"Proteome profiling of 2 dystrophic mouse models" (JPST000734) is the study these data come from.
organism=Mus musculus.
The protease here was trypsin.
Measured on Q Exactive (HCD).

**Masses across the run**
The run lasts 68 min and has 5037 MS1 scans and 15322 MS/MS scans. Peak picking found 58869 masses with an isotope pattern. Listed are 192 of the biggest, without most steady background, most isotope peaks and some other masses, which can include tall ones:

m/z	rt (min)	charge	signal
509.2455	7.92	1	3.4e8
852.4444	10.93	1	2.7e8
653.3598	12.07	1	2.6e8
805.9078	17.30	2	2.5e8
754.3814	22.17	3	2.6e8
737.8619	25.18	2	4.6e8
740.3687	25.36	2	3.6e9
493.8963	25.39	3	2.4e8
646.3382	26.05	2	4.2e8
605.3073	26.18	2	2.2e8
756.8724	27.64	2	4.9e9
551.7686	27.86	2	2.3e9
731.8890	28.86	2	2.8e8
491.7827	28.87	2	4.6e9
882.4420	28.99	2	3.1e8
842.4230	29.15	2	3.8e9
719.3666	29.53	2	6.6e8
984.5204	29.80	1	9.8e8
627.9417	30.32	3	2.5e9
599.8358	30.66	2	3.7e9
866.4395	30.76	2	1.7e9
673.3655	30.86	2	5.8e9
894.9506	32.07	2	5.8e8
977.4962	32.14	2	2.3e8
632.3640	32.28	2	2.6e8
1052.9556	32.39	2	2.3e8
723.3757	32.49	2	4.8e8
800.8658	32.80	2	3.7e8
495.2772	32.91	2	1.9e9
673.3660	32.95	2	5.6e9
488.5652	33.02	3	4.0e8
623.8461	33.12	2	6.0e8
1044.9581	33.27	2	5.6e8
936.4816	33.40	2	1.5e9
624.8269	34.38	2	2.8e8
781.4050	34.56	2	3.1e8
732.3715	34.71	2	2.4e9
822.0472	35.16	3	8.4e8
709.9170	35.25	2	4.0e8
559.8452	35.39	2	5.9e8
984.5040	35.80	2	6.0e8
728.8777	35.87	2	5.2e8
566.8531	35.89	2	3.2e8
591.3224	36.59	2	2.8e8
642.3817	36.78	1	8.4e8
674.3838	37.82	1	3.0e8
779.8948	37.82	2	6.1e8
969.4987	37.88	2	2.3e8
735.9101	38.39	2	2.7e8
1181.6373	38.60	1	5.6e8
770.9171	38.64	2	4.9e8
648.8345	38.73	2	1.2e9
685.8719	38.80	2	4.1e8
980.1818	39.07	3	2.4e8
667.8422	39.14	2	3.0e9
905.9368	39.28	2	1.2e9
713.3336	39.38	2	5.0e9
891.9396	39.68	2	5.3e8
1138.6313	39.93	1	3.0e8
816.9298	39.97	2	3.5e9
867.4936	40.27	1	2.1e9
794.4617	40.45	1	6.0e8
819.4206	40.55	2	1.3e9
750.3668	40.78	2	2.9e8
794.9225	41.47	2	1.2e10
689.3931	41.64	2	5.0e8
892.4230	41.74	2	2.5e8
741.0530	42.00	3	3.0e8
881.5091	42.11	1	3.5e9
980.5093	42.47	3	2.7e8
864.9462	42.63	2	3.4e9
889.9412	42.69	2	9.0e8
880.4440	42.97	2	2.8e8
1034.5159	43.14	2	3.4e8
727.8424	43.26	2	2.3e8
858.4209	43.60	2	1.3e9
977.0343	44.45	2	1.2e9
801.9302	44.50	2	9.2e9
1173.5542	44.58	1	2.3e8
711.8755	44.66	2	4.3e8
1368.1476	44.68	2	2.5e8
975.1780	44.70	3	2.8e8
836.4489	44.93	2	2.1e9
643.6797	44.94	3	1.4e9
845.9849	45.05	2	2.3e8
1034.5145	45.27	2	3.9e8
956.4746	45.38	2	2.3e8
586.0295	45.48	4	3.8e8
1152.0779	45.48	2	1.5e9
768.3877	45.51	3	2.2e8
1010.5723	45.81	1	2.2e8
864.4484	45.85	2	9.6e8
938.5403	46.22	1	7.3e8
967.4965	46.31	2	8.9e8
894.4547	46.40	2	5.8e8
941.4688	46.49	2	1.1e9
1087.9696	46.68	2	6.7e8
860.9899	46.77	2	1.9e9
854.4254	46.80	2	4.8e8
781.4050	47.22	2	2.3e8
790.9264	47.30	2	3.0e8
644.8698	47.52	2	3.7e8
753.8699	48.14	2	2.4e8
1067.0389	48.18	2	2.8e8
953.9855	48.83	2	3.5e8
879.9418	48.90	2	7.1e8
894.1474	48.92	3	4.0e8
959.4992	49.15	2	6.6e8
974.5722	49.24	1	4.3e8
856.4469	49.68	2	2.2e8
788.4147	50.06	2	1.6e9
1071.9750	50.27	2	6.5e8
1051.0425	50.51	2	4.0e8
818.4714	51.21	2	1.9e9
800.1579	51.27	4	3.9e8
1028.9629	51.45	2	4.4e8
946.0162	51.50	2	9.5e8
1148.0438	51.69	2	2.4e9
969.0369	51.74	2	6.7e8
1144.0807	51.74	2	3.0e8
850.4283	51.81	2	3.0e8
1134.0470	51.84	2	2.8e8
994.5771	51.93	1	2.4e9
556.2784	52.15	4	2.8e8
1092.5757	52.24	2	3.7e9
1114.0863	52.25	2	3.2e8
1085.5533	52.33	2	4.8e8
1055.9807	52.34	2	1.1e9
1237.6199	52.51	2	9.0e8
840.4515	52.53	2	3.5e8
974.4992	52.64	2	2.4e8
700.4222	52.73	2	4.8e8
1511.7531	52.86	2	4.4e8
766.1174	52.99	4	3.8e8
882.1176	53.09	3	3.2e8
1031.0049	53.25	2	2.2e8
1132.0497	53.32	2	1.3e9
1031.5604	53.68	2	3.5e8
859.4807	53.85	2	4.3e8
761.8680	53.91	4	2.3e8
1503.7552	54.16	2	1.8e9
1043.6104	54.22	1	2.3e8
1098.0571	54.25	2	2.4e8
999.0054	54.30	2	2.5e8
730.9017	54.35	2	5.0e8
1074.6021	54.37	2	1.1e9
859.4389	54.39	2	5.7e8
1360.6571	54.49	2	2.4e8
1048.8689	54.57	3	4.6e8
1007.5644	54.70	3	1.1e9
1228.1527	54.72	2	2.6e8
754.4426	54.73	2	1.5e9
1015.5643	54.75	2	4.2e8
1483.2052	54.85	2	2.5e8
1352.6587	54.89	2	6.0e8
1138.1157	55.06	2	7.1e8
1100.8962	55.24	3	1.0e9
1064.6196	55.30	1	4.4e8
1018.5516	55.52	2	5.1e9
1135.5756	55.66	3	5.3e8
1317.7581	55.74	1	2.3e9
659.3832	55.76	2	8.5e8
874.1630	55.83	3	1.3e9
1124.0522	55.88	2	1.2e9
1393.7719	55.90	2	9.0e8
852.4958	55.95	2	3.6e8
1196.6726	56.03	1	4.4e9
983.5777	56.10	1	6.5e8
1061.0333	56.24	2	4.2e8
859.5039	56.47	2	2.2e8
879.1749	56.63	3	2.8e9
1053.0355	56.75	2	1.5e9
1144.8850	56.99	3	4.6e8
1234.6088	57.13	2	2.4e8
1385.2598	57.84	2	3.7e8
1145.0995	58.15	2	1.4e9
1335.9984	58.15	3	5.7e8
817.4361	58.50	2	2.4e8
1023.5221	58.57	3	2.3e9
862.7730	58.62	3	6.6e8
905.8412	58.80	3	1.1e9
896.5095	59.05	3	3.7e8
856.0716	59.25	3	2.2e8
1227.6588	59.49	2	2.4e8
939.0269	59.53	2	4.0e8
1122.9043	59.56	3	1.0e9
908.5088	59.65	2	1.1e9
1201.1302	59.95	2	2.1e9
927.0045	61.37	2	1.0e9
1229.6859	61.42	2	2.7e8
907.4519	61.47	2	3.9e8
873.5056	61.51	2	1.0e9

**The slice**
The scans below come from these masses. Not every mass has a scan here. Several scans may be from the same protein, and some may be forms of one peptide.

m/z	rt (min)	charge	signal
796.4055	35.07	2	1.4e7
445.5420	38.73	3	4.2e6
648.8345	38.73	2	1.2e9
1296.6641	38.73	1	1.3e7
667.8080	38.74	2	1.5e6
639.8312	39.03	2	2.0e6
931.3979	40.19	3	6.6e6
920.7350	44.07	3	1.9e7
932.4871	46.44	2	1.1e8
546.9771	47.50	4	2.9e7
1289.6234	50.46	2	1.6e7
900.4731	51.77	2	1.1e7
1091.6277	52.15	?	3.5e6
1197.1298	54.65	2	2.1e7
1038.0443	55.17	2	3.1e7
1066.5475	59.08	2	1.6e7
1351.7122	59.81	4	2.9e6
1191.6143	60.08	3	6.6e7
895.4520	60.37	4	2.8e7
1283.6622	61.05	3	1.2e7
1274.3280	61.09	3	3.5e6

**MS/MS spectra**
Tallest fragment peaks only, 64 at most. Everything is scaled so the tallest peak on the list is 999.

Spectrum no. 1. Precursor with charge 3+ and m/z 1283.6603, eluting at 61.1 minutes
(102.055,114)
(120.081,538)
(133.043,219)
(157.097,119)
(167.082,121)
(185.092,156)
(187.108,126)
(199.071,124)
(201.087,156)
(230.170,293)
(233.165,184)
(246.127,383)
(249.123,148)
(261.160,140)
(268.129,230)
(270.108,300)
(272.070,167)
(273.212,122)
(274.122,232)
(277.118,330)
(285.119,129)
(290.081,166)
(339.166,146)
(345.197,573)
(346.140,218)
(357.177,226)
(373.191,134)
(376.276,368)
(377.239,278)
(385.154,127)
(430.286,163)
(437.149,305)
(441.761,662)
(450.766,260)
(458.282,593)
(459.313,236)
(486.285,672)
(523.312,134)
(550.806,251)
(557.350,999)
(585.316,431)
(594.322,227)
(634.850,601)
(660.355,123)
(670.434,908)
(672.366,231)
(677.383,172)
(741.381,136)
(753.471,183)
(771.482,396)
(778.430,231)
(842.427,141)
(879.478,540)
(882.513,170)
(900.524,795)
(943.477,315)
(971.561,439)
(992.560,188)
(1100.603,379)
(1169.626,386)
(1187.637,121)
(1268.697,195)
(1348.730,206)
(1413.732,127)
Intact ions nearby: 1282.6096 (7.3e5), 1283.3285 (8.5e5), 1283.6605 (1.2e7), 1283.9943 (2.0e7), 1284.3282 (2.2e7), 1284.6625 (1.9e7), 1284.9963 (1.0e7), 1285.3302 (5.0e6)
Interpretation: (+229.16)-DIVLTEAESVGSSAIFEC(+57.02)LVSPSTAITTW(+31.99)M(+15.99)K(+229.16) - uncertain, 40% or anything else - uncertain, 60%
From: Titin (Ttn, A2ASS6), if the peptide is right
Matched peaks:
(102.055,114) <immonium E>
(120.081,538) <immonium F>
(133.043,219) <immonium C(cam)>
(157.097,119) <VG internal>
(167.082,121) <SP-18 internal>
(185.092,156) <SP internal>
(187.108,126) <SV internal>
(199.071,124) <?>
(201.087,156) <EA internal>
(230.170,293) <intact tag>
(233.165,184) <IF-28 internal>
(246.127,383) <C(+57.02)L-28 internal>
(249.123,148) <FE-28 internal>
(261.160,140) <IF internal>
(268.129,230) <?>
(270.108,300) <?>
(272.070,167) <EC(+57.02)-18 internal>
(273.212,122) <?>
(274.122,232) <C(+57.02)L internal>
(277.118,330) <FE internal>
(285.119,129) <?>
(290.081,166) <EC(+57.02) internal>
(339.166,146) <?>
(345.197,573) <b1>
(346.140,218) <?>
(357.177,226) <PSTA internal>
(373.191,134) <C(+57.02)LV internal>
(376.276,368) <y1>
(377.239,278) <?>
(385.154,127) <?>
(430.286,163) <a2>
(437.149,305) <FEC(+57.02) internal>
(441.761,662) <?>
(450.766,260) <?>
(458.282,593) <b2>
(459.313,236) <y2-64>
(486.285,672) <?>
(523.312,134) <y2>
(550.806,251) <?>
(557.350,999) <b3>
(585.316,431) <?>
(594.322,227) <?>
(634.850,601) <?>
(660.355,123) <?>
(670.434,908) <b4>
(672.366,231) <?>
(677.383,172) <y3-64>
(741.381,136) <y3>
(753.471,183) <b5-18>
(771.482,396) <b5>
(778.430,231) <y4-64>
(842.427,141) <y4>
(879.478,540) <y5-64>
(882.513,170) <b6-18>
(900.524,795) <b6>
(943.477,315) <y5>
(971.561,439) <b7>
(992.560,188) <y6-64>
(1100.603,379) <b8>
(1169.626,386) <b9-18>
(1187.637,121) <b9>
(1268.697,195) <b10-18>
(1348.730,206) <y10-64>
(1413.732,127) <?>

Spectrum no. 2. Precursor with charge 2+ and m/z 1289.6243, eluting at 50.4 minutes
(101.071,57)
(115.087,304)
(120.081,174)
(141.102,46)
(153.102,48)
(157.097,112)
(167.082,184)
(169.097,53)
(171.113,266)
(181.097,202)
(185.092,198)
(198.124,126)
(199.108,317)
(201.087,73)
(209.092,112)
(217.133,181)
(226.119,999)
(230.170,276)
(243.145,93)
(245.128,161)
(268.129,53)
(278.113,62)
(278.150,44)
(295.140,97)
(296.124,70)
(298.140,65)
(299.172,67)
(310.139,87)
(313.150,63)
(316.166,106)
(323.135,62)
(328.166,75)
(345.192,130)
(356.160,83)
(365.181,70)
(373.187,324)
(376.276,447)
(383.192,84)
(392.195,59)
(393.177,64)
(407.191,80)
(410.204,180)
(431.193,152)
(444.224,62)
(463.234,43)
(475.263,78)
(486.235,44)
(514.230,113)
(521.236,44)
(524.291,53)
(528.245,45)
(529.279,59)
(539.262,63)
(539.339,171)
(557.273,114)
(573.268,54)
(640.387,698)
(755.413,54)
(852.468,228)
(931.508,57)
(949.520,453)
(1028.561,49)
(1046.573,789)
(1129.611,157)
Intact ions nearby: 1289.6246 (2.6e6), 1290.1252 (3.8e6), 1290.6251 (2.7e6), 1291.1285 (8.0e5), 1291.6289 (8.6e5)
Interpretation: AEPTPSPQFPFADM(+15.99)PPPDTYK(+229.16) - favoured, 70% or AEPTP(+15.99)SPQFPFADMPPPDTYK(+229.16) - outside chance, 5% or AEPTPSP(+15.99)QFPFADMPPPDTYK(+229.16) - outside chance, 5% or AEPTPSPQFP(+15.99)FADMPPPDTYK(+229.16) - outside chance, 5% or anything else - outside chance, 15%
The peaks do not settle the modification site.
From: Titin (Ttn, A2ASS6)
Matched peaks, assuming the first:
(101.071,57) <immonium Q>
(115.087,304) <?>
(120.081,174) <immonium F>
(141.102,46) <?>
(153.102,48) <?>
(157.097,112) <?>
(167.082,184) <?>
(169.097,53) <?>
(171.113,266) <?>
(181.097,202) <?>
(185.092,198) <?>
(198.124,126) <?>
(199.108,317) <?>
(201.087,73) <b2>
(209.092,112) <?>
(217.133,181) <?>
(226.119,999) <?>
(230.170,276) <intact tag>
(243.145,93) <?>
(245.128,161) <?>
(268.129,53) <?>
(278.113,62) <?>
(278.150,44) <?>
(295.140,97) <SPQ-18 internal>
(296.124,70) <?>
(298.140,65) <b3>
(299.172,67) <?>
(310.139,87) <PPD internal>
(313.150,63) <SPQ internal>
(316.166,106) <PFA internal>
(323.135,62) <?>
(328.166,75) <?>
(345.192,130) <?>
(356.160,83) <?>
(365.181,70) <?>
(373.187,324) <PQF internal>
(376.276,447) <y1>
(383.192,84) <PTPS internal>
(392.195,59) <FPF internal>
(393.177,64) <?>
(407.191,80) <PPPD internal>
(410.204,180) <PSPQ internal>
(431.193,152) <PFAD internal>
(444.224,62) <?>
(463.234,43) <FPFA internal>
(475.263,78) <?>
(486.235,44) <?>
(514.230,113) <?>
(521.236,44) <?>
(524.291,53) <?>
(528.245,45) <?>
(529.279,59) <?>
(539.262,63) <?>
(539.339,171) <y2>
(557.273,114) <PSPQF internal>
(573.268,54) <?>
(640.387,698) <y3>
(755.413,54) <y4>
(852.468,228) <y5>
(931.508,57) <y6-18>
(949.520,453) <y6>
(1028.561,49) <y7-18>
(1046.573,789) <y7>
(1129.611,157) <y8-64>

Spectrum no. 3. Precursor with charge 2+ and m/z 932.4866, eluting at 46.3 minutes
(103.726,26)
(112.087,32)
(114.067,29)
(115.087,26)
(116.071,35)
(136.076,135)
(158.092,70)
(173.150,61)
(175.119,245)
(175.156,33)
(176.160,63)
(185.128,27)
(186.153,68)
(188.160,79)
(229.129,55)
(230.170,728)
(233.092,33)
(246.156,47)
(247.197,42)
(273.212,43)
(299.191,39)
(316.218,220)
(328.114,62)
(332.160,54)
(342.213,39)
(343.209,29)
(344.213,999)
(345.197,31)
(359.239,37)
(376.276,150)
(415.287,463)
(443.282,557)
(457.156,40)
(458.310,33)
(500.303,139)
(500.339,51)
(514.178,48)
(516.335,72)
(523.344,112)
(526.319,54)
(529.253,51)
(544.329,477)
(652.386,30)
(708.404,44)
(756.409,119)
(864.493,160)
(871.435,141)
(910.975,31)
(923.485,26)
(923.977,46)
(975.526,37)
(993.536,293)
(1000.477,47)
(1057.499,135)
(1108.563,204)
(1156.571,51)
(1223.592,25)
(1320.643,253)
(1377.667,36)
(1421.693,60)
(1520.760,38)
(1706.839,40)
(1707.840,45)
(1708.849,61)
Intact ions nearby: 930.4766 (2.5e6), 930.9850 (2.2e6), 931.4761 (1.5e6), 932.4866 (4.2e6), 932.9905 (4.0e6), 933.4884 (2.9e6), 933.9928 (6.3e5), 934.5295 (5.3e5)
Interpretation: (+229.16)-NVTPDDEGVYSVIAR - secure, 99%
From: Titin (Ttn, A2ASS6)
Matched peaks:
(103.726,26) <?>
(112.087,32) <immonium R-17>
(114.067,29) <?>
(115.087,26) <?>
(116.071,35) <?>
(136.076,135) <immonium Y>
(158.092,70) <y1-17>
(173.150,61) <?>
(175.119,245) <y1>
(175.156,33) <?>
(176.160,63) <?>
(185.128,27) <IA internal>
(186.153,68) <?>
(188.160,79) <?>
(229.129,55) <y2-17>
(230.170,728) <intact tag>
(233.092,33) <?>
(246.156,47) <y2>
(247.197,42) <?>
(273.212,43) <?>
(299.191,39) <?>
(316.218,220) <a1>
(328.114,62) <PDD internal>
(332.160,54) <?>
(342.213,39) <y3-17>
(343.209,29) <?>
(344.213,999) <b1>
(345.197,31) <?>
(359.239,37) <y3>
(376.276,150) <?>
(415.287,463) <a2>
(443.282,557) <b2>
(457.156,40) <PDDE internal>
(458.310,33) <y4>
(500.303,139) <?>
(500.339,51) <?>
(514.178,48) <PDDEG internal>
(516.335,72) <a3>
(523.344,112) <?>
(526.319,54) <b3-18>
(529.253,51) <?>
(544.329,477) <b3>
(652.386,30) <?>
(708.404,44) <y6>
(756.409,119) <b5>
(864.493,160) <y8>
(871.435,141) <b6>
(910.975,31) <?>
(923.485,26) <parent-18^2>
(923.977,46) <parent-17^2>
(975.526,37) <y9-18>
(993.536,293) <y9>
(1000.477,47) <b7>
(1057.499,135) <b8>
(1108.563,204) <y10>
(1156.571,51) <b9>
(1223.592,25) <y11>
(1320.643,253) <y12>
(1377.667,36) <?>
(1421.693,60) <y13>
(1520.760,38) <y14>
(1706.839,40) <?>
(1707.840,45) <?>
(1708.849,61) <?>

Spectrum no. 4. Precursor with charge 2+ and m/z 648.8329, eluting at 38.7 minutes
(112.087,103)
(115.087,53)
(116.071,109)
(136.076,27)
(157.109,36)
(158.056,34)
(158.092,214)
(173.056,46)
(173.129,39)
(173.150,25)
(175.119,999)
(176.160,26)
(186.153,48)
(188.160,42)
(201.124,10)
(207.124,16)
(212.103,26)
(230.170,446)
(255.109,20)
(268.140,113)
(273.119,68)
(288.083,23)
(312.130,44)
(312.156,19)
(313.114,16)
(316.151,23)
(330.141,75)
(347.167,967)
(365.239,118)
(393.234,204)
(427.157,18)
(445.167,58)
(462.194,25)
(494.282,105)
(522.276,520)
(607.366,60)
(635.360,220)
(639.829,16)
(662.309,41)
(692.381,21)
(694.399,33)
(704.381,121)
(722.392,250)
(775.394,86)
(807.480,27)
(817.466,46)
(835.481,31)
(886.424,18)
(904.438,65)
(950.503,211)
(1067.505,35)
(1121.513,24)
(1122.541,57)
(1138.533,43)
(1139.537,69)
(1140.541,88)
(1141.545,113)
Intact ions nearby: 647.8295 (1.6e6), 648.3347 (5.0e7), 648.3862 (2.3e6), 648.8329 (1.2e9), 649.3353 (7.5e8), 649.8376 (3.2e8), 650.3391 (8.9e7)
Interpretation: (+229.16)-YEISIDGDR - secure, 99%
From: Titin (Ttn, A2ASS6)
Matched peaks:
(112.087,103) <immonium R-17>
(115.087,53) <?>
(116.071,109) <?>
(136.076,27) <immonium Y>
(157.109,36) <y1-18>
(158.056,34) <?>
(158.092,214) <y1-17>
(173.056,46) <DG internal>
(173.129,39) <IS-28 internal>
(173.150,25) <?>
(175.119,999) <y1>
(176.160,26) <?>
(186.153,48) <?>
(188.160,42) <?>
(201.124,10) <IS internal>
(207.124,16) <?>
(212.103,26) <?>
(230.170,446) <intact tag>
(255.109,20) <?>
(268.140,113) <?>
(273.119,68) <y2-17>
(288.083,23) <DGD internal>
(312.130,44) <?>
(312.156,19) <?>
(313.114,16) <?>
(316.151,23) <SID internal>
(330.141,75) <y3-17>
(347.167,967) <y3>
(365.239,118) <a1>
(393.234,204) <b1>
(427.157,18) <?>
(445.167,58) <y4-17>
(462.194,25) <y4>
(494.282,105) <a2>
(522.276,520) <b2>
(607.366,60) <a3>
(635.360,220) <b3>
(639.829,16) <parent-18^2>
(662.309,41) <y6>
(692.381,21) <?>
(694.399,33) <a4>
(704.381,121) <b4-18>
(722.392,250) <b4>
(775.394,86) <y7>
(807.480,27) <a5>
(817.466,46) <b5-18>
(835.481,31) <b5>
(886.424,18) <y8-18>
(904.438,65) <y8>
(950.503,211) <b6>
(1067.505,35) <?>
(1121.513,24) <?>
(1122.541,57) <b8>
(1138.533,43) <?>
(1139.537,69) <?>
(1140.541,88) <?>
(1141.545,113) <?>

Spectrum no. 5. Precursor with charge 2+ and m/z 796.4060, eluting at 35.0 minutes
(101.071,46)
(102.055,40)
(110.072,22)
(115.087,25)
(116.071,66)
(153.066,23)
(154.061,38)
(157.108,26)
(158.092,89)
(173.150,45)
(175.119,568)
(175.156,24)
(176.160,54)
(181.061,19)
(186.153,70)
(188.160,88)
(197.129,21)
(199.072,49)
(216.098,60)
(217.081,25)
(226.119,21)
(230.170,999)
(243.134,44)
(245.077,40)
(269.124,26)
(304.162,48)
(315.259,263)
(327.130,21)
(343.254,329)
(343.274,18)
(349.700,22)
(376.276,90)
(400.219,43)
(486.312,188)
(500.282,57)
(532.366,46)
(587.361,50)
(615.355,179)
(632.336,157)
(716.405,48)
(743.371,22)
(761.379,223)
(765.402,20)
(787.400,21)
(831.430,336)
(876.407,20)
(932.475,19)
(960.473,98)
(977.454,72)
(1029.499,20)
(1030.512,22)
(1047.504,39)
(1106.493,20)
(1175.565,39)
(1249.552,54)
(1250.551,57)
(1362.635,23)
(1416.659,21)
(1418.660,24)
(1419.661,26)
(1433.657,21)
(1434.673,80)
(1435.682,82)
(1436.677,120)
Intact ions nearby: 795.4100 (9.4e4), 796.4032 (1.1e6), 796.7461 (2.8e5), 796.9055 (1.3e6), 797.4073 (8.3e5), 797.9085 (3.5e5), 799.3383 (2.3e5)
Interpretation: (+229.16)-LE(+14.02)ETDESQLER - probable, 90%
From: Titin (Ttn, A2ASS6)
Matched peaks:
(101.071,46) <immonium Q>
(102.055,40) <immonium E>
(110.072,22) <?>
(115.087,25) <?>
(116.071,66) <?>
(153.066,23) <?>
(154.061,38) <?>
(157.108,26) <y1-18>
(158.092,89) <y1-17>
(173.150,45) <?>
(175.119,568) <y1>
(175.156,24) <?>
(176.160,54) <?>
(181.061,19) <?>
(186.153,70) <?>
(188.160,88) <?>
(197.129,21) <?>
(199.072,49) <TD-18 internal>
(216.098,60) <SQ internal>
(217.081,25) <TD internal>
(226.119,21) <?>
(230.170,999) <intact tag>
(243.134,44) <LE internal>
(245.077,40) <DE internal>
(269.124,26) <?>
(304.162,48) <y2>
(315.259,263) <a1>
(327.130,21) <?>
(343.254,329) <b1>
(343.274,18) <?>
(349.700,22) <?>
(376.276,90) <?>
(400.219,43) <y3-17>
(486.312,188) <b2>
(500.282,57) <?>
(532.366,46) <?>
(587.361,50) <a3>
(615.355,179) <b3>
(632.336,157) <y5>
(716.405,48) <b4>
(743.371,22) <y6-18>
(761.379,223) <y6>
(765.402,20) <?>
(787.400,21) <parent-18^2>
(831.430,336) <b5>
(876.407,20) <y7>
(932.475,19) <a6>
(960.473,98) <b6>
(977.454,72) <y8>
(1029.499,20) <b7-18>
(1030.512,22) <?>
(1047.504,39) <b7>
(1106.493,20) <y9>
(1175.565,39) <b8>
(1249.552,54) <y10>
(1250.551,57) <y10 isotope>
(1362.635,23) <?>
(1416.659,21) <?>
(1418.660,24) <?>
(1419.661,26) <?>
(1433.657,21) <?>
(1434.673,80) <?>
(1435.682,82) <?>
(1436.677,120) <?>

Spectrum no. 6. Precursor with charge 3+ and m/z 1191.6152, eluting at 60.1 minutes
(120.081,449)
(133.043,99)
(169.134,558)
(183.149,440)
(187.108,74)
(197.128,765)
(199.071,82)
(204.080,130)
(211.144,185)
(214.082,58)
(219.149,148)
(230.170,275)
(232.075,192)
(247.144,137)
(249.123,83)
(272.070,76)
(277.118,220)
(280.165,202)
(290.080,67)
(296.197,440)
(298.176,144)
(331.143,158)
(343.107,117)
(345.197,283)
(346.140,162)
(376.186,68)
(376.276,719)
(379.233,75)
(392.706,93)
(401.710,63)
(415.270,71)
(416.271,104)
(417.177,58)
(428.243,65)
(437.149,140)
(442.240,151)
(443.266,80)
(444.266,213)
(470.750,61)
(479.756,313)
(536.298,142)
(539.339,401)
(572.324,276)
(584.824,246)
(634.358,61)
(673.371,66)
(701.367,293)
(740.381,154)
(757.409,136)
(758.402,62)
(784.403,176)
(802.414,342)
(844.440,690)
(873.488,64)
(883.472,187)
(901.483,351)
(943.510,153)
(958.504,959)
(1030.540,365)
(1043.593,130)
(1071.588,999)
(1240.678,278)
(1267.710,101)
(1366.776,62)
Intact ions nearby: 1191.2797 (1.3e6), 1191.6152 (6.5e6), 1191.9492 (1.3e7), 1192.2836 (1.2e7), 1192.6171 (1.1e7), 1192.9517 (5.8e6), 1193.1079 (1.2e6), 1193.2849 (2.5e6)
Interpretation: (+229.16)-DVQETVGLPVVFEC(+57.02)AVSGSEPISVSW(+31.99)YK(+229.16) - probable, 90%
From: Titin (Ttn, A2ASS6)
Matched peaks:
(120.081,449) <immonium F>
(133.043,99) <immonium C(cam)>
(169.134,558) <PV-28 internal>
(183.149,440) <LP-28 internal>
(187.108,74) <VS internal>
(197.128,765) <PV internal>
(199.071,82) <?>
(204.080,130) <C(+57.02)A-28 internal>
(211.144,185) <LP internal>
(214.082,58) <?>
(219.149,148) <VF-28 internal>
(230.170,275) <intact tag>
(232.075,192) <C(+57.02)A internal>
(247.144,137) <VF internal>
(249.123,83) <FE-28 internal>
(272.070,76) <EC(+57.02)-18 internal>
(277.118,220) <FE internal>
(280.165,202) <PIS-18 internal>
(290.080,67) <EC(+57.02) internal>
(296.197,440) <PVV internal>
(298.176,144) <PIS internal>
(331.143,158) <C(+57.02)AV internal>
(343.107,117) <?>
(345.197,283) <b1>
(346.140,162) <?>
(376.186,68) <VFE internal>
(376.276,719) <y1>
(379.233,75) <?>
(392.706,93) <?>
(401.710,63) <?>
(415.270,71) <?>
(416.271,104) <a2>
(417.177,58) <?>
(428.243,65) <?>
(437.149,140) <FEC(+57.02) internal>
(442.240,151) <?>
(443.266,80) <PVVF internal>
(444.266,213) <b2>
(470.750,61) <?>
(479.756,313) <?>
(536.298,142) <?>
(539.339,401) <y2>
(572.324,276) <b3>
(584.824,246) <?>
(634.358,61) <?>
(673.371,66) <a4>
(701.367,293) <b4>
(740.381,154) <y3-17>
(757.409,136) <y3>
(758.402,62) <?>
(784.403,176) <b5-18>
(802.414,342) <b5>
(844.440,690) <y4>
(873.488,64) <a6>
(883.472,187) <b6-18>
(901.483,351) <b6>
(943.510,153) <y5>
(958.504,959) <b7>
(1030.540,365) <y6>
(1043.593,130) <a8>
(1071.588,999) <b8>
(1240.678,278) <y8>
(1267.710,101) <b10>
(1366.776,62) <b11>

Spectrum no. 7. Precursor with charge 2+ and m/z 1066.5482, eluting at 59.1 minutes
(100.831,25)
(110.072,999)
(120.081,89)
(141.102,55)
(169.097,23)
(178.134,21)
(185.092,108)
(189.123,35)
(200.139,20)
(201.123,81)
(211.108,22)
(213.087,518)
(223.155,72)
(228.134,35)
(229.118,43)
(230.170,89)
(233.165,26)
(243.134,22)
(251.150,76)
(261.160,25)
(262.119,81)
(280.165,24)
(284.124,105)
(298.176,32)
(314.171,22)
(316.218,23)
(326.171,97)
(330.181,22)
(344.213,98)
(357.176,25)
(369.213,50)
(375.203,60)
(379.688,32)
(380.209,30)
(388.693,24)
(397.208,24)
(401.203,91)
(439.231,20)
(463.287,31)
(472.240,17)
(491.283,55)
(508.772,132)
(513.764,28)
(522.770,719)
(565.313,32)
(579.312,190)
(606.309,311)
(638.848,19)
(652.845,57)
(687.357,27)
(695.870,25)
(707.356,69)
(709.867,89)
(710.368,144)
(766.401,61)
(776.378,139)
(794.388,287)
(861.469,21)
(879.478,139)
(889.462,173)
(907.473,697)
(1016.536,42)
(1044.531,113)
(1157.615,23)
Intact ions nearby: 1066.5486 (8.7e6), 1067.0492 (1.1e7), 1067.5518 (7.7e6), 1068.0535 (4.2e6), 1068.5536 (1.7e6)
Interpretation: (+229.16)-NFDTSLHIFNLEAPDIG - secure, 99%
From: Titin (Ttn, A2ASS6)
Matched peaks:
(100.831,25) <?>
(110.072,999) <immonium H>
(120.081,89) <immonium F>
(141.102,55) <AP-28 internal>
(169.097,23) <AP internal>
(178.134,21) <?>
(185.092,108) <PD-28 internal>
(189.123,35) <y2>
(200.139,20) <NL-28 internal>
(201.123,81) <SL internal>
(211.108,22) <?>
(213.087,518) <PD internal>
(223.155,72) <LH-28 internal>
(228.134,35) <NL internal>
(229.118,43) <DI internal>
(230.170,89) <intact tag>
(233.165,26) <IF-28 internal>
(243.134,22) <LE internal>
(251.150,76) <LH internal>
(261.160,25) <IF internal>
(262.119,81) <FN internal>
(280.165,24) <?>
(284.124,105) <APD internal>
(298.176,32) <?>
(314.171,22) <LEA internal>
(316.218,23) <a1>
(326.171,97) <PDI internal>
(330.181,22) <?>
(344.213,98) <b1>
(357.176,25) <NLE internal>
(369.213,50) <?>
(375.203,60) <IFN internal>
(379.688,32) <?>
(380.209,30) <?>
(388.693,24) <?>
(397.208,24) <APDI internal>
(401.203,91) <y4>
(439.231,20) <TSLH internal>
(463.287,31) <a2>
(472.240,17) <y5>
(491.283,55) <b2>
(508.772,132) <?>
(513.764,28) <?>
(522.770,719) <?>
(565.313,32) <?>
(579.312,190) <b8^2>
(606.309,311) <b3>
(638.848,19) <?>
(652.845,57) <b9^2>
(687.357,27) <?>
(695.870,25) <?>
(707.356,69) <b4>
(709.867,89) <b10^2>
(710.368,144) <b10^2 isotope>
(766.401,61) <?>
(776.378,139) <b5-18>
(794.388,287) <b5>
(861.469,21) <?>
(879.478,139) <a6>
(889.462,173) <b6-18>
(907.473,697) <b6>
(1016.536,42) <a7>
(1044.531,113) <b7>
(1157.615,23) <b8>

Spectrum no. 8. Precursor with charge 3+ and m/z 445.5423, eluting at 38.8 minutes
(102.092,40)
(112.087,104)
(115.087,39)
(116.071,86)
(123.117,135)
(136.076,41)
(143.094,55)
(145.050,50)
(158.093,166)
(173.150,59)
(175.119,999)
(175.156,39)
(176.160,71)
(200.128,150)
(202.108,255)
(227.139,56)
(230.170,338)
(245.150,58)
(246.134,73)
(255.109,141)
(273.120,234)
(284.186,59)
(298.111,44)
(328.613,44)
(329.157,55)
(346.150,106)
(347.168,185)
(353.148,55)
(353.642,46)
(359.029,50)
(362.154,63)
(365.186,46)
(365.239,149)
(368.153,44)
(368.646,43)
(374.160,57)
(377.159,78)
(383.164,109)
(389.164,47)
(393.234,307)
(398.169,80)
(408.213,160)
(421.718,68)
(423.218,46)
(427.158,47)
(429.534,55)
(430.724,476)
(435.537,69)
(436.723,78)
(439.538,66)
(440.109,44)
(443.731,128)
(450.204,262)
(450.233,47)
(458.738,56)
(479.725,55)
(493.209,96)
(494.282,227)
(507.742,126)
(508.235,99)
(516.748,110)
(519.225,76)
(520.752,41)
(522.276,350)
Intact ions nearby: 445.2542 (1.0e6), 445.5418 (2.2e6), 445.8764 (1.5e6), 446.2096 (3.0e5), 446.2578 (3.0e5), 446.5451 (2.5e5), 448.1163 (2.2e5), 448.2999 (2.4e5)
Against scan 4, this peptide measures about 37.95 Da heavier. The peaks in common include scan 4's b1, b2, y1 and y3.
Interpretation: (+229.16)-YEISIDGDR with a calcium ion in place of two protons (+37.947 Da); the site is not settled - probable, 90%
From: Titin (Ttn, A2ASS6)
Matched peaks:
(102.092,40) <?>
(112.087,104) <immonium R-17>
(115.087,39) <?>
(116.071,86) <?>
(123.117,135) <?>
(136.076,41) <immonium Y>
(143.094,55) <?>
(145.050,50) <?>
(158.093,166) <y1-17>
(173.150,59) <?>
(175.119,999) <y1>
(175.156,39) <?>
(176.160,71) <?>
(200.128,150) <?>
(202.108,255) <?>
(227.139,56) <?>
(230.170,338) <intact tag>
(245.150,58) <?>
(246.134,73) <?>
(255.109,141) <?>
(273.120,234) <y2-17>
(284.186,59) <?>
(298.111,44) <y5-18^2>
(328.613,44) <?>
(329.157,55) <y3-18>
(346.150,106) <?>
(347.168,185) <y3>
(353.148,55) <?>
(353.642,46) <?>
(359.029,50) <?>
(362.154,63) <?>
(365.186,46) <?>
(365.239,149) <a1>
(368.153,44) <?>
(368.646,43) <?>
(374.160,57) <?>
(377.159,78) <?>
(383.164,109) <?>
(389.164,47) <?>
(393.234,307) <b1>
(398.169,80) <y7-18^2>
(408.213,160) <?>
(421.718,68) <?>
(423.218,46) <?>
(427.158,47) <?>
(429.534,55) <?>
(430.724,476) <?>
(435.537,69) <?>
(436.723,78) <?>
(439.538,66) <parent-18^3>
(440.109,44) <?>
(443.731,128) <?>
(450.204,262) <?>
(450.233,47) <?>
(458.738,56) <?>
(479.725,55) <?>
(493.209,96) <?>
(494.282,227) <a2>
(507.742,126) <?>
(508.235,99) <?>
(516.748,110) <?>
(519.225,76) <?>
(520.752,41) <?>
(522.276,350) <b2>

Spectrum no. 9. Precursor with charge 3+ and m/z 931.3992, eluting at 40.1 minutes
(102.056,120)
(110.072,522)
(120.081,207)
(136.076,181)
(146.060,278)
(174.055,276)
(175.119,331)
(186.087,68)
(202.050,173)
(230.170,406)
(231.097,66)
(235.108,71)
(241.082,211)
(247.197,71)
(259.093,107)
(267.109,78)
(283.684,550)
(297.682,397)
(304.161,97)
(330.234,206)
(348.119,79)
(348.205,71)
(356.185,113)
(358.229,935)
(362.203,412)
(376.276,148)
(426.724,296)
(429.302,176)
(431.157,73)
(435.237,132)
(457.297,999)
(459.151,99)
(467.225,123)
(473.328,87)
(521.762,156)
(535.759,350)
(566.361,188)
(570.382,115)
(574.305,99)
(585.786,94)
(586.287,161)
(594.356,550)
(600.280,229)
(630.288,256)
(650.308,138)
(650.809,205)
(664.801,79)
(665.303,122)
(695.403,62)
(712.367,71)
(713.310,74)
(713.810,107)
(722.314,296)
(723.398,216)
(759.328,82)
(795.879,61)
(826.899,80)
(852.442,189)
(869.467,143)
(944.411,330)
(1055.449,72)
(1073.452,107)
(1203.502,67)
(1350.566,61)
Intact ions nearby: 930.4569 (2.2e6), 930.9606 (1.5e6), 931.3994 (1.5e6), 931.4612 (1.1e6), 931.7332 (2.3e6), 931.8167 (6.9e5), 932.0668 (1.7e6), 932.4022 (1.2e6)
Interpretation: (+229.16)-QVHEEW(+31.99)EEDFEEGQEYYER - probable, 90%
From: Titin (Ttn, A2ASS6)
Matched peaks:
(102.056,120) <immonium E>
(110.072,522) <immonium H>
(120.081,207) <immonium F>
(136.076,181) <immonium Y>
(146.060,278) <?>
(174.055,276) <?>
(175.119,331) <y1>
(186.087,68) <GQ internal>
(202.050,173) <?>
(230.170,406) <intact tag>
(231.097,66) <EE-28 internal>
(235.108,71) <?>
(241.082,211) <EE-18 internal>
(247.197,71) <?>
(259.093,107) <EE internal>
(267.109,78) <HE internal>
(283.684,550) <?>
(297.682,397) <b3^2>
(304.161,97) <y2>
(330.234,206) <a1>
(348.119,79) <EW(+31.99) internal>
(348.205,71) <?>
(356.185,113) <?>
(358.229,935) <b1>
(362.203,412) <b4^2>
(376.276,148) <?>
(426.724,296) <b5^2>
(429.302,176) <a2>
(431.157,73) <?>
(435.237,132) <?>
(457.297,999) <b2>
(459.151,99) <?>
(467.225,123) <y3>
(473.328,87) <?>
(521.762,156) <?>
(535.759,350) <b6^2>
(566.361,188) <a3>
(570.382,115) <?>
(574.305,99) <?>
(585.786,94) <?>
(586.287,161) <?>
(594.356,550) <b3>
(600.280,229) <b7^2>
(630.288,256) <y4>
(650.308,138) <?>
(650.809,205) <?>
(664.801,79) <b8^2>
(665.303,122) <b8^2 isotope>
(695.403,62) <a4>
(712.367,71) <?>
(713.310,74) <b9-18^2>
(713.810,107) <b9-18^2 isotope>
(722.314,296) <b9^2>
(723.398,216) <b4>
(759.328,82) <y5>
(795.879,61) <?>
(826.899,80) <?>
(852.442,189) <b5>
(869.467,143) <?>
(944.411,330) <y7>
(1055.449,72) <y8-18>
(1073.452,107) <y8>
(1203.502,67) <?>
(1350.566,61) <?>

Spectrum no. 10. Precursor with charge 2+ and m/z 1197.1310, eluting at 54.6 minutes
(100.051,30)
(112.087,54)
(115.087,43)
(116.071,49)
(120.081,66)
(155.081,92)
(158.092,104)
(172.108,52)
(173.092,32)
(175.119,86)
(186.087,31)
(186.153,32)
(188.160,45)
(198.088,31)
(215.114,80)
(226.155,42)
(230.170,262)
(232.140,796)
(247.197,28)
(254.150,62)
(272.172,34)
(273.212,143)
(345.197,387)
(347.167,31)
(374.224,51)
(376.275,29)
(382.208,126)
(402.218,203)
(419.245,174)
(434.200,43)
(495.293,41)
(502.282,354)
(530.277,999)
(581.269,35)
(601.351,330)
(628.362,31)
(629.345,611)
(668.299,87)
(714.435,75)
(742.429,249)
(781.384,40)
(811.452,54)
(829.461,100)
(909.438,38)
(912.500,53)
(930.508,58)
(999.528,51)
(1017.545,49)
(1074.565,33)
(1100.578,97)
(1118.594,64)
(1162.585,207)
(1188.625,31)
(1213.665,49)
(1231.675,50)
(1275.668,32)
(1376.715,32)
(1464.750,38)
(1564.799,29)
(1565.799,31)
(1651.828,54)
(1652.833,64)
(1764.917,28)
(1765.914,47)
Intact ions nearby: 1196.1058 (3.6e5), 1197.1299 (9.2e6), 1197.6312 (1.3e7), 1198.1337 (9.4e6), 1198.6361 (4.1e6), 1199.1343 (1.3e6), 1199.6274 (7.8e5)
Interpretation: (+229.16)-DGQVISTSTLPGVQISFSDGR - secure, 99%
From: Titin (Ttn, A2ASS6)
Matched peaks:
(100.051,30) <?>
(112.087,54) <immonium R-17>
(115.087,43) <?>
(116.071,49) <?>
(120.081,66) <immonium F>
(155.081,92) <PG internal>
(158.092,104) <y1-17>
(172.108,52) <?>
(173.092,32) <?>
(175.119,86) <y1>
(186.087,31) <GQ internal>
(186.153,32) <?>
(188.160,45) <?>
(198.088,31) <?>
(215.114,80) <y2-17>
(226.155,42) <?>
(230.170,262) <intact tag>
(232.140,796) <y2>
(247.197,28) <?>
(254.150,62) <PGV internal>
(272.172,34) <?>
(273.212,143) <?>
(345.197,387) <b1>
(347.167,31) <y3>
(374.224,51) <a2>
(376.275,29) <?>
(382.208,126) <PGVQ internal>
(402.218,203) <b2>
(419.245,174) <?>
(434.200,43) <y4>
(495.293,41) <PGVQI internal>
(502.282,354) <a3>
(530.277,999) <b3>
(581.269,35) <y5>
(601.351,330) <a4>
(628.362,31) <?>
(629.345,611) <b4>
(668.299,87) <y6>
(714.435,75) <a5>
(742.429,249) <b5>
(781.384,40) <y7>
(811.452,54) <b6-18>
(829.461,100) <b6>
(909.438,38) <y8>
(912.500,53) <b7-18>
(930.508,58) <b7>
(999.528,51) <b8-18>
(1017.545,49) <b8>
(1074.565,33) <?>
(1100.578,97) <b9-18>
(1118.594,64) <b9>
(1162.585,207) <y11>
(1188.625,31) <parent-17^2>
(1213.665,49) <b10-18>
(1231.675,50) <b10>
(1275.668,32) <y12>
(1376.715,32) <y13>
(1464.750,38) <?>
(1564.799,29) <y15>
(1565.799,31) <y15 isotope>
(1651.828,54) <y16>
(1652.833,64) <y16 isotope>
(1764.917,28) <y17>
(1765.914,47) <y17 isotope>

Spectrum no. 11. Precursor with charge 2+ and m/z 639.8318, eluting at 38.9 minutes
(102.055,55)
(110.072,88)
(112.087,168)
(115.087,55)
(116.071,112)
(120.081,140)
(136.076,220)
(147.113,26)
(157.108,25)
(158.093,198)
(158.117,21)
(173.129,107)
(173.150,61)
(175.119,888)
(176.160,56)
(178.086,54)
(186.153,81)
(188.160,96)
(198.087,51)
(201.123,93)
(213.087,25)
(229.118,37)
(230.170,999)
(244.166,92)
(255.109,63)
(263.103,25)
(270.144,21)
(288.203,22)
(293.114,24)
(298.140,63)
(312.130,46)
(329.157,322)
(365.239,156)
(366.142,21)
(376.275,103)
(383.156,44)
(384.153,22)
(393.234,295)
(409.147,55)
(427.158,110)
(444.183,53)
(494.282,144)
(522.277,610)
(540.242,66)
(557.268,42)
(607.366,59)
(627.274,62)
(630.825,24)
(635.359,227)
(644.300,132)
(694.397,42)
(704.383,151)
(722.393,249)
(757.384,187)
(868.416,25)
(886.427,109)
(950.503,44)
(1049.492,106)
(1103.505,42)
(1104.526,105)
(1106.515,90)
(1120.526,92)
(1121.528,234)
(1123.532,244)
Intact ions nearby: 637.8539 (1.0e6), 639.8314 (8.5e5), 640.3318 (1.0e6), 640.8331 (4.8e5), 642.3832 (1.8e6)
Relative to scan 4, the neutral mass is about 18.00 Da lighter. Shared peaks include scan 4's b1, b2, b3, b4, b6 and y1. Shifted by that mass: that scan's y3 to 329.16, y4 to 444.18, y6 to 644.30, y7 to 757.38, y8 to 886.43.
Interpretation: (+229.16)-YEISIDGD(-18.01)R - probable, 90%
From: Titin (Ttn, A2ASS6)
Matched peaks:
(102.055,55) <immonium E>
(110.072,88) <?>
(112.087,168) <immonium R-17>
(115.087,55) <?>
(116.071,112) <?>
(120.081,140) <?>
(136.076,220) <immonium Y>
(147.113,26) <?>
(157.108,25) <y1-18>
(158.093,198) <y1-17>
(158.117,21) <?>
(173.129,107) <IS-28 internal>
(173.150,61) <?>
(175.119,888) <y1>
(176.160,56) <?>
(178.086,54) <?>
(186.153,81) <?>
(188.160,96) <?>
(198.087,51) <?>
(201.123,93) <IS internal>
(213.087,25) <?>
(229.118,37) <ID internal>
(230.170,999) <intact tag>
(244.166,92) <?>
(255.109,63) <y2-17>
(263.103,25) <?>
(270.144,21) <?>
(288.203,22) <?>
(293.114,24) <?>
(298.140,63) <?>
(312.130,46) <y3-17>
(329.157,322) <y3>
(365.239,156) <a1>
(366.142,21) <?>
(376.275,103) <?>
(383.156,44) <IDGD(-18.01) internal>
(384.153,22) <?>
(393.234,295) <b1>
(409.147,55) <?>
(427.158,110) <y4-17>
(444.183,53) <y4>
(494.282,144) <a2>
(522.277,610) <b2>
(540.242,66) <y5-17>
(557.268,42) <y5>
(607.366,59) <a3>
(627.274,62) <y6-17>
(630.825,24) <parent-18^2>
(635.359,227) <b3>
(644.300,132) <y6>
(694.397,42) <a4>
(704.383,151) <b4-18>
(722.393,249) <b4>
(757.384,187) <y7>
(868.416,25) <y8-18>
(886.427,109) <y8>
(950.503,44) <b6>
(1049.492,106) <?>
(1103.505,42) <?>
(1104.526,105) <?>
(1106.515,90) <?>
(1120.526,92) <?>
(1121.528,234) <?>
(1123.532,244) <?>

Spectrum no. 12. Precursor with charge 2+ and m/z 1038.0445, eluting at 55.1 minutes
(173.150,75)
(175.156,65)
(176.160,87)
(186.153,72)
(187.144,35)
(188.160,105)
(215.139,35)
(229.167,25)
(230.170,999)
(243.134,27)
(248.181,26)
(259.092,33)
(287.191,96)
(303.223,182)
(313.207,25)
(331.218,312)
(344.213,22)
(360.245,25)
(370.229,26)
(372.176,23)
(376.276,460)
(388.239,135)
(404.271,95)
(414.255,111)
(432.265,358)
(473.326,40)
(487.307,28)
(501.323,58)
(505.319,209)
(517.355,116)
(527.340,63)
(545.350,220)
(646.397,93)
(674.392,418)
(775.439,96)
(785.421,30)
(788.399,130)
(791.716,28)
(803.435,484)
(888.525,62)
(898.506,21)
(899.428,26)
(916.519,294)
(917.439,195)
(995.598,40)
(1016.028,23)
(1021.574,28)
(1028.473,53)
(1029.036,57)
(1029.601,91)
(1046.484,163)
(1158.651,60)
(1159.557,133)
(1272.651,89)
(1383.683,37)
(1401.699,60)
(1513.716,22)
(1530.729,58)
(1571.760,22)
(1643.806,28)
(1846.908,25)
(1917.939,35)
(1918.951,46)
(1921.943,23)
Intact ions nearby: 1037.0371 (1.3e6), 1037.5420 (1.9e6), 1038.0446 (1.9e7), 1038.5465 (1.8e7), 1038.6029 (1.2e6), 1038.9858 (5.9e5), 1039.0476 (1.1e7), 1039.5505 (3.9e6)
Interpretation: (+229.16)-TTLEELLEED(-18.01)GEEK(+229.16) - favoured, 75% or (+229.16)-TTLEELLEEDGE(-18.01)EK(+229.16) - outside chance, 10%
The peaks do not settle the modification site.
From: Titin (Ttn, A2ASS6)
Matched peaks, assuming the first:
(173.150,75) <?>
(175.156,65) <?>
(176.160,87) <?>
(186.153,72) <?>
(187.144,35) <TL-28 internal>
(188.160,105) <?>
(215.139,35) <TL internal>
(229.167,25) <?>
(230.170,999) <intact tag>
(243.134,27) <LE internal>
(248.181,26) <?>
(259.092,33) <EE internal>
(287.191,96) <?>
(303.223,182) <a1>
(313.207,25) <?>
(331.218,312) <b1>
(344.213,22) <?>
(360.245,25) <?>
(370.229,26) <?>
(372.176,23) <LEE internal>
(376.276,460) <y1>
(388.239,135) <?>
(404.271,95) <a2>
(414.255,111) <b2-18>
(432.265,358) <b2>
(473.326,40) <?>
(487.307,28) <y2-18>
(501.323,58) <?>
(505.319,209) <y2>
(517.355,116) <a3>
(527.340,63) <b3-18>
(545.350,220) <b3>
(646.397,93) <a4>
(674.392,418) <b4>
(775.439,96) <a5>
(785.421,30) <b5-18>
(788.399,130) <y5>
(791.716,28) <?>
(803.435,484) <b5>
(888.525,62) <a6>
(898.506,21) <b6-18>
(899.428,26) <y6-18>
(916.519,294) <b6>
(917.439,195) <y6>
(995.598,40) <?>
(1016.028,23) <?>
(1021.574,28) <?>
(1028.473,53) <y7-18>
(1029.036,57) <parent-18^2>
(1029.601,91) <b7>
(1046.484,163) <y7>
(1158.651,60) <b8>
(1159.557,133) <y8>
(1272.651,89) <y9>
(1383.683,37) <y10-18>
(1401.699,60) <y10>
(1513.716,22) <y11-17>
(1530.729,58) <y11>
(1571.760,22) <?>
(1643.806,28) <y12>
(1846.908,25) <?>
(1917.939,35) <?>
(1918.951,46) <?>
(1921.943,23) <?>

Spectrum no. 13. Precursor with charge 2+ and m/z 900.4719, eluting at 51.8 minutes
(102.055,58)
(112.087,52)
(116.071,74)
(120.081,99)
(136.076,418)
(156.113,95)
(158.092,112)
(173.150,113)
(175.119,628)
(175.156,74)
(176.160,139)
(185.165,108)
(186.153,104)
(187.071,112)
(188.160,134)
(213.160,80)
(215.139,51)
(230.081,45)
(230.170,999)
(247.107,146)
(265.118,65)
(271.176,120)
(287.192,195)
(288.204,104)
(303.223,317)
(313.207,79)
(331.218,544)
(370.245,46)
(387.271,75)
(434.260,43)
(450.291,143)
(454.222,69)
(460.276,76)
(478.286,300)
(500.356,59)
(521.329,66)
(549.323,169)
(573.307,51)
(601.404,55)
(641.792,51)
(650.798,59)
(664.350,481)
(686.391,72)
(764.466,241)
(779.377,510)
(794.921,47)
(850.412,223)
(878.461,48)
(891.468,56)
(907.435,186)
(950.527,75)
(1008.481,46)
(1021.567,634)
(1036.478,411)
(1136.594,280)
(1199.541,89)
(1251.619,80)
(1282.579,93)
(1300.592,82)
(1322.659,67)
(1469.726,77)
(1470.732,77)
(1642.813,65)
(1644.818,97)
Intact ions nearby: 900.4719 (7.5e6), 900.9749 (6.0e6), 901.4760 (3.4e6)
Interpretation: (+229.16)-TFADDAGEYTIVIR - secure, 99%
From: Titin (Ttn, A2ASS6)
Matched peaks:
(102.055,58) <immonium E>
(112.087,52) <immonium R-17>
(116.071,74) <?>
(120.081,99) <immonium F>
(136.076,418) <immonium Y>
(156.113,95) <?>
(158.092,112) <y1-17>
(173.150,113) <?>
(175.119,628) <y1>
(175.156,74) <?>
(176.160,139) <?>
(185.165,108) <IV-28 internal>
(186.153,104) <?>
(187.071,112) <AD internal>
(188.160,134) <?>
(213.160,80) <IV internal>
(215.139,51) <TI internal>
(230.081,45) <?>
(230.170,999) <intact tag>
(247.107,146) <YT-18 internal>
(265.118,65) <YT internal>
(271.176,120) <y2-17>
(287.192,195) <?>
(288.204,104) <y2>
(303.223,317) <a1>
(313.207,79) <?>
(331.218,544) <b1>
(370.245,46) <y3-17>
(387.271,75) <y3>
(434.260,43) <?>
(450.291,143) <a2>
(454.222,69) <?>
(460.276,76) <b2-18>
(478.286,300) <b2>
(500.356,59) <y4>
(521.329,66) <a3>
(549.323,169) <b3>
(573.307,51) <?>
(601.404,55) <y5>
(641.792,51) <?>
(650.798,59) <?>
(664.350,481) <b4>
(686.391,72) <?>
(764.466,241) <y6>
(779.377,510) <b5>
(794.921,47) <?>
(850.412,223) <b6>
(878.461,48) <?>
(891.468,56) <parent-18^2>
(907.435,186) <b7>
(950.527,75) <y8>
(1008.481,46) <a8>
(1021.567,634) <y9>
(1036.478,411) <b8>
(1136.594,280) <y10>
(1199.541,89) <b9>
(1251.619,80) <y11>
(1282.579,93) <b10-18>
(1300.592,82) <b10>
(1322.659,67) <y12>
(1469.726,77) <y13>
(1470.732,77) <y13 isotope>
(1642.813,65) <?>
(1644.818,97) <?>

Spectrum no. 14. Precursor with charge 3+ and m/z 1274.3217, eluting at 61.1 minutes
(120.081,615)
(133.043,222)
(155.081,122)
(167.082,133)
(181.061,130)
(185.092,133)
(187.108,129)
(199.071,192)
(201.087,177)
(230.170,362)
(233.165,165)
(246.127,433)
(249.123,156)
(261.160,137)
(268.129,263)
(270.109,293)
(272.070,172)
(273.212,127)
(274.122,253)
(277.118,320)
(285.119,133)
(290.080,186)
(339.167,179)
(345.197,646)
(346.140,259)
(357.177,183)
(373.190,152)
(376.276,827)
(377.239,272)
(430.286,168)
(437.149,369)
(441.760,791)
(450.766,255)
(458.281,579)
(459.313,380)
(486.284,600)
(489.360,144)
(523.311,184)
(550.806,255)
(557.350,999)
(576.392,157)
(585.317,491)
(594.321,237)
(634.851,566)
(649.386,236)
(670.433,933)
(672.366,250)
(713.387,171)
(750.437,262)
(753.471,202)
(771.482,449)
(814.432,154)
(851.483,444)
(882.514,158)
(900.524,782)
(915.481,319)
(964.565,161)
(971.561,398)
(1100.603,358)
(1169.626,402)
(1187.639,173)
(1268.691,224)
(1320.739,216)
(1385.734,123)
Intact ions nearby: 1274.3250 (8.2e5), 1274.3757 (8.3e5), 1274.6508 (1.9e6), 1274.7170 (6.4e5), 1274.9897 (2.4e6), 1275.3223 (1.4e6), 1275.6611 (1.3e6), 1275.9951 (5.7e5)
Interpretation: (+229.16)-DIVLTEAESVGSSAIFEC(+57.02)LVSPSTAITTW(+3.99)M(+15.99)K(+229.16) - uncertain, 40% or anything else - uncertain, 60%
From: Titin (Ttn, A2ASS6), if the peptide is right
Matched peaks:
(120.081,615) <immonium F>
(133.043,222) <immonium C(cam)>
(155.081,122) <?>
(167.082,133) <SP-18 internal>
(181.061,130) <?>
(185.092,133) <SP internal>
(187.108,129) <SV internal>
(199.071,192) <?>
(201.087,177) <EA internal>
(230.170,362) <intact tag>
(233.165,165) <IF-28 internal>
(246.127,433) <C(+57.02)L-28 internal>
(249.123,156) <FE-28 internal>
(261.160,137) <IF internal>
(268.129,263) <?>
(270.109,293) <?>
(272.070,172) <EC(+57.02)-18 internal>
(273.212,127) <?>
(274.122,253) <C(+57.02)L internal>
(277.118,320) <FE internal>
(285.119,133) <?>
(290.080,186) <EC(+57.02) internal>
(339.167,179) <?>
(345.197,646) <b1>
(346.140,259) <?>
(357.177,183) <PSTA internal>
(373.190,152) <C(+57.02)LV internal>
(376.276,827) <y1>
(377.239,272) <?>
(430.286,168) <a2>
(437.149,369) <FEC(+57.02) internal>
(441.760,791) <?>
(450.766,255) <?>
(458.281,579) <b2>
(459.313,380) <y2-64>
(486.284,600) <?>
(489.360,144) <?>
(523.311,184) <y2>
(550.806,255) <?>
(557.350,999) <b3>
(576.392,157) <?>
(585.317,491) <?>
(594.321,237) <?>
(634.851,566) <?>
(649.386,236) <y3-64>
(670.433,933) <b4>
(672.366,250) <?>
(713.387,171) <y3>
(750.437,262) <y4-64>
(753.471,202) <b5-18>
(771.482,449) <b5>
(814.432,154) <y4>
(851.483,444) <y5-64>
(882.514,158) <b6-18>
(900.524,782) <b6>
(915.481,319) <y5>
(964.565,161) <y6-64>
(971.561,398) <b7>
(1100.603,358) <b8>
(1169.626,402) <b9-18>
(1187.639,173) <b9>
(1268.691,224) <b10-18>
(1320.739,216) <y10-64>
(1385.734,123) <?>

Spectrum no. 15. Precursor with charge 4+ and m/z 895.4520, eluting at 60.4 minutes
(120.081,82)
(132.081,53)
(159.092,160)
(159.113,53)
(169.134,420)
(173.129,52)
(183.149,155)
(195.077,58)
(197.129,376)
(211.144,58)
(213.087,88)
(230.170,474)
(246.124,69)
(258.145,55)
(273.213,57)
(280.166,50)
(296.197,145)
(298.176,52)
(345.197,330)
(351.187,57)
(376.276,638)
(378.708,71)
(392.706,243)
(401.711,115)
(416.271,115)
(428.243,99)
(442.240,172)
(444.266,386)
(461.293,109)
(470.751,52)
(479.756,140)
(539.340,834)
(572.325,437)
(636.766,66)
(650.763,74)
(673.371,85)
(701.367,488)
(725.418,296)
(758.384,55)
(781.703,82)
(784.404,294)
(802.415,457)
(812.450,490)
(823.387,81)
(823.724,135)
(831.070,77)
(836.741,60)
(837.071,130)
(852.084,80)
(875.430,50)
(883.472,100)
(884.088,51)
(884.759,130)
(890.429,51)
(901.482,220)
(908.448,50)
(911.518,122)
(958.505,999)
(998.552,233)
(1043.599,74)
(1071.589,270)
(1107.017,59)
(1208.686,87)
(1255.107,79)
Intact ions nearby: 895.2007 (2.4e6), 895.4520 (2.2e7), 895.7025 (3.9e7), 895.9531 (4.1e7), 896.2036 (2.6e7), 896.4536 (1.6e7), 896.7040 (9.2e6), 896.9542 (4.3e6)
Against scan 6, this peptide measures about 5.96 Da heavier. Shared peaks include that scan's b3, b4, b5, b6, b7, b8, y1 and y2.
Interpretation: (+229.16)-DVQETVGLPVVFEC(+57.02)AVSGSEPISVSWYK(+229.16) and a calcium ion in place of two protons (+37.947 Da), position not fixed by the fragments - probable, 90%
From: Titin (Ttn, A2ASS6)
Matched peaks:
(120.081,82) <immonium F>
(132.081,53) <?>
(159.092,160) <immonium W>
(159.113,53) <?>
(169.134,420) <PV-28 internal>
(173.129,52) <?>
(183.149,155) <LP-28 internal>
(195.077,58) <?>
(197.129,376) <PV internal>
(211.144,58) <LP internal>
(213.087,88) <?>
(230.170,474) <intact tag>
(246.124,69) <?>
(258.145,55) <TVG internal>
(273.213,57) <?>
(280.166,50) <PIS-18 internal>
(296.197,145) <PVV internal>
(298.176,52) <PIS internal>
(345.197,330) <b1>
(351.187,57) <?>
(376.276,638) <y1>
(378.708,71) <?>
(392.706,243) <?>
(401.711,115) <?>
(416.271,115) <a2>
(428.243,99) <?>
(442.240,172) <?>
(444.266,386) <b2>
(461.293,109) <?>
(470.751,52) <?>
(479.756,140) <?>
(539.340,834) <y2>
(572.325,437) <b3>
(636.766,66) <?>
(650.763,74) <?>
(673.371,85) <a4>
(701.367,488) <b4>
(725.418,296) <y3>
(758.384,55) <?>
(781.703,82) <?>
(784.404,294) <b5-18>
(802.415,457) <b5>
(812.450,490) <y4>
(823.387,81) <?>
(823.724,135) <?>
(831.070,77) <?>
(836.741,60) <?>
(837.071,130) <?>
(852.084,80) <?>
(875.430,50) <?>
(883.472,100) <b6-18>
(884.088,51) <?>
(884.759,130) <?>
(890.429,51) <?>
(901.482,220) <b6>
(908.448,50) <?>
(911.518,122) <y5>
(958.505,999) <b7>
(998.552,233) <y6>
(1043.599,74) <a8>
(1071.589,270) <b8>
(1107.017,59) <y17^2>
(1208.686,87) <y8>
(1255.107,79) <?>

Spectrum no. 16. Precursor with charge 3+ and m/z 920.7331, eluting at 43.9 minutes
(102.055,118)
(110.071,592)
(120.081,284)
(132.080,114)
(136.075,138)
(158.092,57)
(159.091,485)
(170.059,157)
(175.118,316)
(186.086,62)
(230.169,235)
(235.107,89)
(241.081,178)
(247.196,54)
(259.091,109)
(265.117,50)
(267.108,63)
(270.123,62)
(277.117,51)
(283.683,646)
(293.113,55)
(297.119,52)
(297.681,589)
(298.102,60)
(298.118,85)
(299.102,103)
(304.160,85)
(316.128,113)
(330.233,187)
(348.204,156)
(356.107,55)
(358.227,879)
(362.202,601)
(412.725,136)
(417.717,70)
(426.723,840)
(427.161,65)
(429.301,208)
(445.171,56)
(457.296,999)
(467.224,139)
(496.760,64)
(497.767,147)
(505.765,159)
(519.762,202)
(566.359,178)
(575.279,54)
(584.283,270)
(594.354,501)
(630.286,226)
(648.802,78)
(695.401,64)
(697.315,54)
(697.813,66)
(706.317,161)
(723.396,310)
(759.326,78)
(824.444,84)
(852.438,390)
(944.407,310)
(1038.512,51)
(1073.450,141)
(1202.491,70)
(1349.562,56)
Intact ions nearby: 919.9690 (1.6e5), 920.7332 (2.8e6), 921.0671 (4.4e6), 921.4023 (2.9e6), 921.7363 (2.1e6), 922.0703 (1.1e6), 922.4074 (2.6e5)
Compared with scan 9, the neutral mass is about 32.00 Da lighter. Recurring here: scan 9's b5^2, y1, y2, y3, y4, y5, y7 and y8. Shifted by that mass, divided by the ion's charge: that scan's b6^2 to 519.76, b7^2 to 584.28, b8^2 to 648.80, b9^2 to 706.32.
Interpretation: (+229.16)-QVHEEWEEDFEEGQEYYER - secure, 99%
From: Titin (Ttn, A2ASS6)
Matched peaks:
(102.055,118) <immonium E>
(110.071,592) <immonium H>
(120.081,284) <immonium F>
(132.080,114) <?>
(136.075,138) <immonium Y>
(158.092,57) <y1-17>
(159.091,485) <immonium W>
(170.059,157) <?>
(175.118,316) <y1>
(186.086,62) <GQ internal>
(230.169,235) <intact tag>
(235.107,89) <?>
(241.081,178) <EE-18 internal>
(247.196,54) <?>
(259.091,109) <EE internal>
(265.117,50) <EY-28 internal>
(267.108,63) <HE internal>
(270.123,62) <?>
(277.117,51) <FE internal>
(283.683,646) <?>
(293.113,55) <EY internal>
(297.119,52) <?>
(297.681,589) <b3^2>
(298.102,60) <?>
(298.118,85) <EW-18 internal>
(299.102,103) <?>
(304.160,85) <y2>
(316.128,113) <EW internal>
(330.233,187) <a1>
(348.204,156) <?>
(356.107,55) <?>
(358.227,879) <b1>
(362.202,601) <b4^2>
(412.725,136) <?>
(417.717,70) <b5-18^2>
(426.723,840) <b5^2>
(427.161,65) <EEW-18 internal>
(429.301,208) <a2>
(445.171,56) <EEW internal>
(457.296,999) <b2>
(467.224,139) <y3>
(496.760,64) <?>
(497.767,147) <?>
(505.765,159) <?>
(519.762,202) <b6^2>
(566.359,178) <a3>
(575.279,54) <b7-18^2>
(584.283,270) <b7^2>
(594.354,501) <b3>
(630.286,226) <y4>
(648.802,78) <b8^2>
(695.401,64) <a4>
(697.315,54) <b9-18^2>
(697.813,66) <b9-18^2 isotope>
(706.317,161) <b9^2>
(723.396,310) <b4>
(759.326,78) <y5>
(824.444,84) <a5>
(852.438,390) <b5>
(944.407,310) <y7>
(1038.512,51) <b6>
(1073.450,141) <y8>
(1202.491,70) <y9>
(1349.562,56) <y10>

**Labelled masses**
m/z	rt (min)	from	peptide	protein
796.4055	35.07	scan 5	(+229.16)-LE(+14.02)ETDESQLER	Ttn
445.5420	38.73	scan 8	(+229.16)-YEISIDGDR + a calcium ion in place of two protons (+37.947 Da) (site open)	Ttn
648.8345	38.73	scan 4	(+229.16)-YEISIDGDR	Ttn
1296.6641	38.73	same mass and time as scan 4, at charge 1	(+229.16)-YEISIDGDR	Ttn
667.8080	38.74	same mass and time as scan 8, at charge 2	(+229.16)-YEISIDGDR plus a calcium ion in place of two protons (+37.947 Da), site not determined	Ttn
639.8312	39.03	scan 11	(+229.16)-YEISIDGD(-18.01)R	Ttn
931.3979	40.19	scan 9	(+229.16)-QVHEEW(+31.99)EEDFEEGQEYYER	Ttn
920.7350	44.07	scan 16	(+229.16)-QVHEEWEEDFEEGQEYYER	Ttn
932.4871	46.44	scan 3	(+229.16)-NVTPDDEGVYSVIAR	Ttn
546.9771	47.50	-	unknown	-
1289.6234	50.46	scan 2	AEPTPSPQFPFADM(+15.99)PPPDTYK(+229.16) (site uncertain)	Ttn
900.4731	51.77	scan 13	(+229.16)-TFADDAGEYTIVIR	Ttn
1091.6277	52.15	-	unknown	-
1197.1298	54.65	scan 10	(+229.16)-DGQVISTSTLPGVQISFSDGR	Ttn
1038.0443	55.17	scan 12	(+229.16)-TTLEELLEED(-18.01)GEEK(+229.16) (site uncertain)	Ttn
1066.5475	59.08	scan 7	(+229.16)-NFDTSLHIFNLEAPDIG	Ttn
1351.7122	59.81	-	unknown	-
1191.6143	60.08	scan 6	(+229.16)-DVQETVGLPVVFEC(+57.02)AVSGSEPISVSW(+31.99)YK(+229.16)	Ttn
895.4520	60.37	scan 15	(+229.16)-DVQETVGLPVVFEC(+57.02)AVSGSEPISVSWYK(+229.16) with a calcium ion in place of two protons (+37.947 Da); the site is not settled	Ttn
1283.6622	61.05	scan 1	(+229.16)-DIVLTEAESVGSSAIFEC(+57.02)LVSPSTAITTW(+31.99)M(+15.99)K(+229.16) (only a guess)	Ttn, if the peptide is right
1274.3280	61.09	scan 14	(+229.16)-DIVLTEAESVGSSAIFEC(+57.02)LVSPSTAITTW(+3.99)M(+15.99)K(+229.16) (only a guess)	Ttn, if the peptide is right

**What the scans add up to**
- Scans 2, 3, 4, 5, 6, 7, 8, 9, 10, 11, 12, 13, 15 and 16: 10 peptides of Titin (Ttn, A2ASS6). These scans cover residues 42-62, 874-894, 1148-1161, 1267-1280, 1449-1459, 7398-7414, 8953-8980, 9591-9599, 9782-9796 and 9998-10016 of its 35213 residues. Scans 1 and 14 may belong here too.